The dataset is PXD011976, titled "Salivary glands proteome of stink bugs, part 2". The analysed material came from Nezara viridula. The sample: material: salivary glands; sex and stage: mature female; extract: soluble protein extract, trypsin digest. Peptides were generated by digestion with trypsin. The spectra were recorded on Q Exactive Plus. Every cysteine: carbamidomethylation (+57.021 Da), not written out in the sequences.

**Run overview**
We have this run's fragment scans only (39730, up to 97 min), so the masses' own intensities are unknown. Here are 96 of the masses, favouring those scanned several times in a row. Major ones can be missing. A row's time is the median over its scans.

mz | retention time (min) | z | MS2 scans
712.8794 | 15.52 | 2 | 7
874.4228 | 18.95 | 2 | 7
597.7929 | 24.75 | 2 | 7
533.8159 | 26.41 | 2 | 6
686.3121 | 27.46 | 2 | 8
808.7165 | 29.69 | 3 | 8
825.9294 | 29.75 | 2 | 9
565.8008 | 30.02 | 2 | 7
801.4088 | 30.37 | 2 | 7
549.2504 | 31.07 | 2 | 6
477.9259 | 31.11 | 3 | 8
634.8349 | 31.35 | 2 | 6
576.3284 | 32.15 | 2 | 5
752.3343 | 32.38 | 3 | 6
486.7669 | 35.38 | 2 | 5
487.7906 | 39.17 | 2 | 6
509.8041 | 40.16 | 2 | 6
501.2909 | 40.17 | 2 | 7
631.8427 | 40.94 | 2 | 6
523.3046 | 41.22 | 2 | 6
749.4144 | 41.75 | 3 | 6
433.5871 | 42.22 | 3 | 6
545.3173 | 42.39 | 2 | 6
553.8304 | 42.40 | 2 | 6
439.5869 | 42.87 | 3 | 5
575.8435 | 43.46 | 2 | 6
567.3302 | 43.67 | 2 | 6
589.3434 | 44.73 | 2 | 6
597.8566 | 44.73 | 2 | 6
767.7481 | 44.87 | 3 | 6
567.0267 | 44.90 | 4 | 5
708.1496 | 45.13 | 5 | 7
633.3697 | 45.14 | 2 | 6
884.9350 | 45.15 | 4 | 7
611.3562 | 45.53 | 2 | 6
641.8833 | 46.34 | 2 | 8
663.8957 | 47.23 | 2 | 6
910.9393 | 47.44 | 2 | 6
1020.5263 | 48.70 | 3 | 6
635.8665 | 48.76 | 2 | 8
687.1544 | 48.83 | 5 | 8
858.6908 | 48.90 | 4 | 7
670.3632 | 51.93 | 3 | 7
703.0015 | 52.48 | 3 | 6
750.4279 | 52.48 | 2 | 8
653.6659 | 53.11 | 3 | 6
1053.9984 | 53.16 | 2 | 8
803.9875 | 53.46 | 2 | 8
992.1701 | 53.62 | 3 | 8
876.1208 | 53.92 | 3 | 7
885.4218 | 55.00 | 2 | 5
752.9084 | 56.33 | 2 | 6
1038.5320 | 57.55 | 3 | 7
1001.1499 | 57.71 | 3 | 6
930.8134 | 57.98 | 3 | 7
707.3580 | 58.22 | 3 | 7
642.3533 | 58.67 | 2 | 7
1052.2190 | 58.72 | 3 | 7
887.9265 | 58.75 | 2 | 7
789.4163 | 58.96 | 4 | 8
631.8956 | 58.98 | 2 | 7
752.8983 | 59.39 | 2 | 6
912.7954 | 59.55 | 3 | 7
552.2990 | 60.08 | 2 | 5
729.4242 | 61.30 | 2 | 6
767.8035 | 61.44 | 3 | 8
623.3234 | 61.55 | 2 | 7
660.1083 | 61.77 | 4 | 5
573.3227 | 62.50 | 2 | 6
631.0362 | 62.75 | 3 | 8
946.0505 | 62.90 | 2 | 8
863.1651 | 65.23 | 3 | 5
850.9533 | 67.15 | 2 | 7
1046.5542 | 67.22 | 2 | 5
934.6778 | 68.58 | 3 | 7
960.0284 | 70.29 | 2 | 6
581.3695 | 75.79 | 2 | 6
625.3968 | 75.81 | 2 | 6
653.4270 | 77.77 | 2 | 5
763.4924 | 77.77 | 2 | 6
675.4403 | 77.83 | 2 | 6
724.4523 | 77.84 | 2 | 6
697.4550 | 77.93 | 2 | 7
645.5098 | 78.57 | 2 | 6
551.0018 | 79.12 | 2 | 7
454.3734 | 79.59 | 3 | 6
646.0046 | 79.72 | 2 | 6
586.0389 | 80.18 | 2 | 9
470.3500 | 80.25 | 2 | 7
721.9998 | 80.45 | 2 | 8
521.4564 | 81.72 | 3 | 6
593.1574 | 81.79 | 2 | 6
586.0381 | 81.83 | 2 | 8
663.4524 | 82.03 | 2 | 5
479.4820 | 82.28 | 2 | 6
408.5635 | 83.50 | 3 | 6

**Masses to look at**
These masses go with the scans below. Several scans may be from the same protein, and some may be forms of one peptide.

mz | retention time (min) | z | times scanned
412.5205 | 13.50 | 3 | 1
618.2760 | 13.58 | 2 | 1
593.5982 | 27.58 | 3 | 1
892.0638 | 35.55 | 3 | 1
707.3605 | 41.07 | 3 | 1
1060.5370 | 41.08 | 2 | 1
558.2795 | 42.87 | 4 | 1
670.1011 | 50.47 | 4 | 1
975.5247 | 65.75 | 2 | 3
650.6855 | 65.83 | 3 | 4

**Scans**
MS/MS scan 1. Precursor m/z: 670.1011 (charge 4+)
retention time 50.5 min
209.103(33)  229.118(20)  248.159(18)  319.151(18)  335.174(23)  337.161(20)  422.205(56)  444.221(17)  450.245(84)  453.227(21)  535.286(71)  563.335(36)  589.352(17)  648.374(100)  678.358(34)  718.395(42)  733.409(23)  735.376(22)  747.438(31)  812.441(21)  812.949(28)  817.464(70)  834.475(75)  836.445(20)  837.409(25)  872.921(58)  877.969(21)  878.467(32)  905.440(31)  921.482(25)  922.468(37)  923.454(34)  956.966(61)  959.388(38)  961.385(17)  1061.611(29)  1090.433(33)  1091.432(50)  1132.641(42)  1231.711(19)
Shortlist:
#1 HAQLLN(deam)GTSMASPHVAGAVSVLLSGMK (0.99)
Protein: Tripeptidyl-peptidase 2 (NEZAVI_LOCUS9684, A0A9P0HEE7)
Peak labels: b2 (209.10), internal LN(deam) (229.12), b3-H2O (319.15), y3 (335.17), b3 (337.16), y4 (422.21), b4 (450.25), b9-H2O++ (453.23), y5 (535.29), b5 (563.34), y6 (648.37), b6 (678.36), y15++ (733.41), b7 (735.38), y7 (747.44), y17++ (812.44), y17++ M+1 (812.95), y8 (834.48), b17++ (837.41), b18++ (872.92), y18++ (877.97), y18++ M+1 (878.47), b9-H2O (905.44), y19++ (921.48), b19++ (922.47), b9 (923.45), b20-H2O++ (956.97), y11 (1061.61), y12 (1132.64), y13 (1231.71)

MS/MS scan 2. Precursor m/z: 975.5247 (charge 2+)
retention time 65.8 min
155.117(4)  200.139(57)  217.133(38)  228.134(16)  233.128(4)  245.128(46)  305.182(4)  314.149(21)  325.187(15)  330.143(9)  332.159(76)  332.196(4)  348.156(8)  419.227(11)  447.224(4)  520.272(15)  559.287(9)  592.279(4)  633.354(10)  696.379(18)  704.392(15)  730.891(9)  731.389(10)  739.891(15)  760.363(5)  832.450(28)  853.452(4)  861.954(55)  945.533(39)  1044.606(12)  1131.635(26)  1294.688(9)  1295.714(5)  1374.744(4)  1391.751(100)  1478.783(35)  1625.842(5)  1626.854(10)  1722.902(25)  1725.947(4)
Shortlist:
#1 NLPFSPYSVIQALTNSAK (0.99)
Protein: Tripeptidyl-peptidase 2 (NEZAVI_LOCUS9684, A0A9P0HEE7)
Peak labels: a2 (200.14), internal PF-CO (217.13), b2 (228.13), internal PF (245.13), y3 (305.18), internal PFS-H2O (314.15), b3 (325.19), internal SPY-H2O (330.14), internal PFS (332.16), internal SPY (348.16), y4 (419.23), internal PYSV (447.22), y5 (520.27), b5 (559.29), internal PFSPY (592.28), y6 (633.35), y13++ (696.38), y7 (704.39), y14-H2O++ (730.89), y14-NH3++ (731.39), y14++ (739.89), y8 (832.45), y16++ (861.95), y9 (945.53), y10 (1044.61), y11 (1131.64), y12 (1294.69), y13 (1391.75), y14 (1478.78), y15 (1625.84), y15 M+1 (1626.85), y16 (1722.90)

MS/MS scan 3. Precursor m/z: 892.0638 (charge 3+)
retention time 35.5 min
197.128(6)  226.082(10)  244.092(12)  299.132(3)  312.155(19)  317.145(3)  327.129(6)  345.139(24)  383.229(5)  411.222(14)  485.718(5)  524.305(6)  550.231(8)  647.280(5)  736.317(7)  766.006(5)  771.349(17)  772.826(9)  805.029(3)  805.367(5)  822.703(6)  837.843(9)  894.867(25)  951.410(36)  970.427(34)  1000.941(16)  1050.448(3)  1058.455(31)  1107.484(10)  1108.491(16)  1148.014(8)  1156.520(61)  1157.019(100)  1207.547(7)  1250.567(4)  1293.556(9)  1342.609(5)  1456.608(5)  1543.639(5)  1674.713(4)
Shortlist:
#1 SSSTPVDVINMSYGEHPHWACSGR (0.99)
Protein: Tripeptidyl-peptidase 2 (NEZAVI_LOCUS9684, A0A9P0HEE7)
Peak labels: internal PV (197.13), b3-H2O (244.09), internal PVD (312.16), b4-H2O (345.14), internal PVDV (411.22), y8++ (485.72), internal PVDVI (524.31), y5 (550.23), y11++ (647.28), y6 (736.32), y21+++ (805.03), y21+++ M+1 (805.37), y14++ (837.84), y15++ (894.87), y16++ (951.41), y8 (970.43), y17++ (1000.94), y18++ (1058.46), y9 (1107.48), y20-NH3++ (1148.01), y20++ (1156.52), y20++ M+1 (1157.02), y22++ (1250.57), y11 (1293.56), y12 (1456.61), y13 (1543.64), y14 (1674.71)

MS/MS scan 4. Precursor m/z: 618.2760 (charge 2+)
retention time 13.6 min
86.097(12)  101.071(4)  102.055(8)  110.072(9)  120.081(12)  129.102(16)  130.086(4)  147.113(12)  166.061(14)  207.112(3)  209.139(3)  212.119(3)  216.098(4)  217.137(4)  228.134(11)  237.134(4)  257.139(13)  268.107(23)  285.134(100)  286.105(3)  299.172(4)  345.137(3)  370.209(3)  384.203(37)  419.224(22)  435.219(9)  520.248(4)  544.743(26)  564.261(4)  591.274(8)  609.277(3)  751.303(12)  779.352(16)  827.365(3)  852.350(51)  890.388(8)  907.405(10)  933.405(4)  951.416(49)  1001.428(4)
Shortlist:
#1 FHVTCGN(deam)GSQK (0.98)
Protein: Tripeptidyl-peptidase 2 (NEZAVI_LOCUS9684, A0A9P0HEE7)
Peak labels: immonium Q (101.07), immonium H (110.07), immonium F (120.08), y1-H2O (129.10), y1-NH3 (130.09), y1 (147.11), internal HV-CO (209.14), internal SQ (216.10), internal HV (237.13), a2 (257.14), b2 (285.13), b3 (384.20), y4 (419.22), y10++ (544.74), y6 (591.27), prec-H2O++ (609.28), y7 (751.30), y8 (852.35), y9-H2O (933.41), y9 (951.42)

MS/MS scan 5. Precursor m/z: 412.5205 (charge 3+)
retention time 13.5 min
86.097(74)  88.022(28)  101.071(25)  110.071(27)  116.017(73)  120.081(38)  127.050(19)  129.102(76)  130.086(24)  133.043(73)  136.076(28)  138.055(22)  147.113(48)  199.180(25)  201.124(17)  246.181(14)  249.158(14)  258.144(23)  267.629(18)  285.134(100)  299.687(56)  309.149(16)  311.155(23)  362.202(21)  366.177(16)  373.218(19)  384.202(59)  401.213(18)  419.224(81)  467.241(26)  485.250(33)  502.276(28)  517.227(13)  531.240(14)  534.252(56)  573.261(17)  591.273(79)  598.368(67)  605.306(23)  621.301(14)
The same neutral mass as scan 4, in a different charge state and at about the same time. Shared peaks include scan 4's b2, b3, y1, y4 and y6.
Shortlist:
#1 FHVTCGN(deam)GSQK (0.99)
Protein: Tripeptidyl-peptidase 2 (NEZAVI_LOCUS9684, A0A9P0HEE7)
Peak labels: immonium Q (101.07), immonium H (110.07), immonium F (120.08), y1-H2O (129.10), y1-NH3 (130.09), immonium C(cam) (133.04), y1 (147.11), internal VT (201.12), y2-NH3 (258.14), y5++ (267.63), b2 (285.13), y3 (362.20), b3 (384.20), y4-H2O (401.21), y4 (419.22), b4-H2O (467.24), b4 (485.25), y5-NH3 (517.23), y5 (534.25), y6-H2O (573.26), y6 (591.27)

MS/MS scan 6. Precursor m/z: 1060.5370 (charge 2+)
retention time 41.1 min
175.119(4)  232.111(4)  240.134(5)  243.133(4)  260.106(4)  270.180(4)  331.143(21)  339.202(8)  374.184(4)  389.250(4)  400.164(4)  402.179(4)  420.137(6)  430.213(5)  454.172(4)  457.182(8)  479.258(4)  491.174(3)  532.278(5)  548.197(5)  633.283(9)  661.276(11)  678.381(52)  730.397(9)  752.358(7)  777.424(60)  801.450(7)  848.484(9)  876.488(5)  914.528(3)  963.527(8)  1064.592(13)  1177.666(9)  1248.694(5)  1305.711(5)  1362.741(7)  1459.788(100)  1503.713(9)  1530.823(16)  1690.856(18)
Shortlist:
#1 GICVCAPGGAITSVPQYTLR (0.99)
Protein: Tripeptidyl-peptidase 2 (NEZAVI_LOCUS9684, A0A9P0HEE7)
Peak labels: y1 (175.12), internal CV-CO (232.11), internal CV (260.11), b3 (331.14), y3 (389.25), internal CVC (420.14), b4 (430.21), internal CVCA (491.17), a6 (633.28), b6 (661.28), y14++ (730.40), y6 (777.42), y7 (876.49), y8 (963.53), y10 (1177.67), y11 (1248.69), y12 (1305.71), y13 (1362.74), y14 (1459.79), y15 (1530.82), y16 (1690.86)

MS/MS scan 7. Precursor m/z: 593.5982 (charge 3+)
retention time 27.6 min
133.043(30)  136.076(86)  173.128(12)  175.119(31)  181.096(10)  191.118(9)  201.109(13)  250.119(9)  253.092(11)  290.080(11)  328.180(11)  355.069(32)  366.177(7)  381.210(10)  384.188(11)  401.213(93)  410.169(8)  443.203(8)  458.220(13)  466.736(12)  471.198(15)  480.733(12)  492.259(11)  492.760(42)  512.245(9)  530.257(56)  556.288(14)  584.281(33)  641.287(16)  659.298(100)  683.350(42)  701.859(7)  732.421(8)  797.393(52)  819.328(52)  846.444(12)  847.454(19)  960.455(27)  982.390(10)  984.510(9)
Shortlist:
#1 AFDHLVNYCEEPER (0.99)
Protein: Tripeptidyl-peptidase 2 (NEZAVI_LOCUS9684, A0A9P0HEE7)
Peak labels: immonium C(cam) (133.04), immonium Y (136.08), y1 (175.12), a2 (191.12), y3++ (201.11), internal DH (253.09), internal CE (290.08), internal DHL (366.18), y3-NH3 (384.19), y3 (401.21), y6++ (410.17), a4 (443.20), b4 (471.20), b8++ (480.73), y4-H2O (512.25), y4 (530.26), a5 (556.29), b5 (584.28), y5-H2O (641.29), y5 (659.30), b6 (683.35), b7 (797.39), y6 (819.33), b8 (960.46), y7 (982.39)

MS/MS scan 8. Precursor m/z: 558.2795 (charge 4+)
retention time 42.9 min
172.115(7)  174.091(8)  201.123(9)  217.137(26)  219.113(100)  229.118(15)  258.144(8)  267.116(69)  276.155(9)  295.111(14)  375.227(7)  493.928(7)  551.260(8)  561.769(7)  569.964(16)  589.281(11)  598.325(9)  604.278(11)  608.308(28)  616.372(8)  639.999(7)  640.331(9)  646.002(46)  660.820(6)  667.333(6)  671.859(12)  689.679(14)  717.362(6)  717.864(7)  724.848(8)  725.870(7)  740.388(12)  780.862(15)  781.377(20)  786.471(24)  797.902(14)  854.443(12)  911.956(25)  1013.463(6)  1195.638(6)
Shortlist:
#1 YMIDLDHFSQGHGLLQVEK (0.99)
Protein: Tripeptidyl-peptidase 2 (NEZAVI_LOCUS9684, A0A9P0HEE7)
Peak labels: internal ID-CO (201.12), internal ID (229.12), y2-H2O (258.14), a2 (267.12), y2 (276.16), b2 (295.11), y3 (375.23), y13+++ (493.93), y15+++ (569.96), y11++ (598.33), y16+++ (608.31), y5 (616.37), y17+++ (646.00), y12++ (671.86), y18+++ (689.68), y13++ (740.39), y7 (786.47), y14++ (797.90), y15++ (854.44), y16++ (911.96), y11 (1195.64)

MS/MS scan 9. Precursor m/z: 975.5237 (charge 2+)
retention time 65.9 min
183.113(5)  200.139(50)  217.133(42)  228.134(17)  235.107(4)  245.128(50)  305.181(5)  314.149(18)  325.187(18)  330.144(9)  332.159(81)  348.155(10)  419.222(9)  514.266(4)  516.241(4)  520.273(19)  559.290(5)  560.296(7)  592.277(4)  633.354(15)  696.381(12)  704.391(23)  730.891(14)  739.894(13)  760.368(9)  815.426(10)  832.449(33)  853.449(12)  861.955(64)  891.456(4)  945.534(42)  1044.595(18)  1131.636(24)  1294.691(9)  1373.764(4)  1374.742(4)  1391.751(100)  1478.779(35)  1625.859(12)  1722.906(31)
The same precursor as scan 2 and at about the same time. The peaks in common include scan 2's y12, y13, y13++, y14, y14++, y15, y16 and y16++.
Shortlist:
#1 NLPFSPYSVIQALTNSAK (0.99)
Protein: Tripeptidyl-peptidase 2 (NEZAVI_LOCUS9684, A0A9P0HEE7)
Peak labels: a2 (200.14), internal PF-CO (217.13), b2 (228.13), internal FS (235.11), internal PF (245.13), y3 (305.18), internal PFS-H2O (314.15), b3 (325.19), internal SPY-H2O (330.14), internal PFS (332.16), internal SPY (348.16), y4 (419.22), y5 (520.27), b5 (559.29), internal PFSPY (592.28), y6 (633.35), y13++ (696.38), y7 (704.39), y14-H2O++ (730.89), y14++ (739.89), y8-NH3 (815.43), y8 (832.45), y16-NH3++ (853.45), y16++ (861.96), y9 (945.53), y10 (1044.60), y11 (1131.64), y12 (1294.69), y13-NH3 (1374.74), y13 (1391.75), y14 (1478.78), y15 (1625.86), y16 (1722.91)

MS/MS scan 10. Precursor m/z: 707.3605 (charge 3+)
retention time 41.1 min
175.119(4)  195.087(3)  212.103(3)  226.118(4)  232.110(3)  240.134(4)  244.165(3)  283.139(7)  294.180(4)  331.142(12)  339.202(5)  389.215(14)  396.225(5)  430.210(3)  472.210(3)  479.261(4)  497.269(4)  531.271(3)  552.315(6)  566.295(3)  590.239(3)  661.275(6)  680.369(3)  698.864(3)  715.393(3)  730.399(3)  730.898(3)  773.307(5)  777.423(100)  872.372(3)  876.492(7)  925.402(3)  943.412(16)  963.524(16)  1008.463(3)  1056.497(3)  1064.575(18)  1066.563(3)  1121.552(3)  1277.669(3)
The same neutral mass as scan 6, in a different charge state and at about the same time. Shared peaks include that scan's b3, b4, b6, y1, y6, y7, y8 and y14++.
Shortlist:
#1 GICVCAPGGAITSVPQYTLR (0.99)
Protein: Tripeptidyl-peptidase 2 (NEZAVI_LOCUS9684, A0A9P0HEE7)
Peak labels: y1 (175.12), internal PGG (212.10), internal PQ (226.12), internal APGG (283.14), b3 (331.14), y6++ (389.22), internal PGGAI (396.23), b4 (430.21), internal PGGAIT (497.27), y4 (552.32), b5 (590.24), b6 (661.28), y5 (680.37), y14++ (730.40), y14++ M+1 (730.90), y6 (777.42), b9 (872.37), y7 (876.49), b10-H2O (925.40), b10 (943.41), y8 (963.52), b11 (1056.50), y9 (1064.58)

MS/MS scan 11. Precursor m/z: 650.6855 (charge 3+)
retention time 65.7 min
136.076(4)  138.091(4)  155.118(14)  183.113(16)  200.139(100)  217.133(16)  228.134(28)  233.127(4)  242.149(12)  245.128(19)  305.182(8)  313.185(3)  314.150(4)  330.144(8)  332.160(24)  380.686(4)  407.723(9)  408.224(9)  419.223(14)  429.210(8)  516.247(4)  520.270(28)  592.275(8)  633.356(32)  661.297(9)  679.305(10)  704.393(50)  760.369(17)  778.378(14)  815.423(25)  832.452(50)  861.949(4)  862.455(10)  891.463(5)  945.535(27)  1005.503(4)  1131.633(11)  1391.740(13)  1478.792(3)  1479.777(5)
Same neutral mass as scan 2, at another charge and at about the same time. The peaks in common include that scan's y6, y7, y8, y9, y11, y13, y14 and y16++.
Shortlist:
#1 NLPFSPYSVIQALTNSAK (0.99)
Protein: Tripeptidyl-peptidase 2 (NEZAVI_LOCUS9684, A0A9P0HEE7)
Peak labels: immonium Y (136.08), a2 (200.14), internal PF-CO (217.13), b2 (228.13), internal IQ (242.15), internal PF (245.13), y3 (305.18), internal IQA (313.19), internal PFS-H2O (314.15), internal PFS (332.16), y8-H2O++ (407.72), y8-H2O++ M+1 (408.22), y4 (419.22), internal PFSP (429.21), y5 (520.27), internal PFSPY (592.28), y6 (633.36), internal PFSPYS (679.31), y7 (704.39), y8-NH3 (815.42), y8 (832.45), y16++ (861.95), y9 (945.54), b9 (1005.50), y11 (1131.63), y13 (1391.74), y14 (1478.79)

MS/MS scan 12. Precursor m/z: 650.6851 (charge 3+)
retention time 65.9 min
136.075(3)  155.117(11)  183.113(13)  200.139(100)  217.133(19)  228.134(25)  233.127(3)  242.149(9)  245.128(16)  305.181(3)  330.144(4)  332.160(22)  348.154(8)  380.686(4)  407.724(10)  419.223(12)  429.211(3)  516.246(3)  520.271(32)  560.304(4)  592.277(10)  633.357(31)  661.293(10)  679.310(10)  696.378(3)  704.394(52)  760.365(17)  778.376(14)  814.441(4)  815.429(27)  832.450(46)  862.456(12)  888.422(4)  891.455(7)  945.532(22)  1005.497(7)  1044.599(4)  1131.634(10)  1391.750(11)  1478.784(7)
The same neutral mass as scan 9, in a different charge state and at about the same time. The peaks in common include that scan's y7, y8, y9, y10, y11, y13, y13++ and y14.
Shortlist:
#1 NLPFSPYSVIQALTNSAK (0.99)
Protein: Tripeptidyl-peptidase 2 (NEZAVI_LOCUS9684, A0A9P0HEE7)
Peak labels: immonium Y (136.08), a2 (200.14), internal PF-CO (217.13), b2 (228.13), internal IQ (242.15), internal PF (245.13), y3 (305.18), internal SPY-H2O (330.14), internal PFS (332.16), internal SPY (348.15), y8-H2O++ (407.72), y4 (419.22), internal PFSP (429.21), y5 (520.27), internal PYSVI (560.30), internal PFSPY (592.28), y6 (633.36), internal PFSPYS (679.31), y13++ (696.38), y7 (704.39), y8-H2O (814.44), y8-NH3 (815.43), y8 (832.45), b8-H2O (888.42), y9 (945.53), b9 (1005.50), y10 (1044.60), y11 (1131.63), y13 (1391.75), y14 (1478.78)

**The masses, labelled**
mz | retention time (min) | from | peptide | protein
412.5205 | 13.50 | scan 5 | FHVTCGN(deam)GSQK | Tripeptidyl-peptidase 2 (A0A9P0HEE7)
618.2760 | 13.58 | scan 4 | FHVTCGN(deam)GSQK | Tripeptidyl-peptidase 2 (A0A9P0HEE7)
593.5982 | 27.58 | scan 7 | AFDHLVNYCEEPER | Tripeptidyl-peptidase 2 (A0A9P0HEE7)
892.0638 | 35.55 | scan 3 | SSSTPVDVINMSYGEHPHWACSGR | Tripeptidyl-peptidase 2 (A0A9P0HEE7)
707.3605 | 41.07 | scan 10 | GICVCAPGGAITSVPQYTLR | Tripeptidyl-peptidase 2 (A0A9P0HEE7)
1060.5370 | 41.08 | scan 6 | GICVCAPGGAITSVPQYTLR | Tripeptidyl-peptidase 2 (A0A9P0HEE7)
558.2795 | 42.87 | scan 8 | YMIDLDHFSQGHGLLQVEK | Tripeptidyl-peptidase 2 (A0A9P0HEE7)
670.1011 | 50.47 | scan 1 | HAQLLN(deam)GTSMASPHVAGAVSVLLSGMK | Tripeptidyl-peptidase 2 (A0A9P0HEE7)
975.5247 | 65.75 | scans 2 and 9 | NLPFSPYSVIQALTNSAK | Tripeptidyl-peptidase 2 (A0A9P0HEE7)
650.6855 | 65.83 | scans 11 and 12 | NLPFSPYSVIQALTNSAK | Tripeptidyl-peptidase 2 (A0A9P0HEE7)

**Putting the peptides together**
- Scans 1, 2, 3, 4, 5, 6, 7, 8, 9, 10, 11 and 12: 7 peptides of Tripeptidyl-peptidase 2 (NEZAVI_LOCUS9684, A0A9P0HEE7). These scans cover residues 393-416, 498-544, 547-597 and 601-611 of its 1336 residues.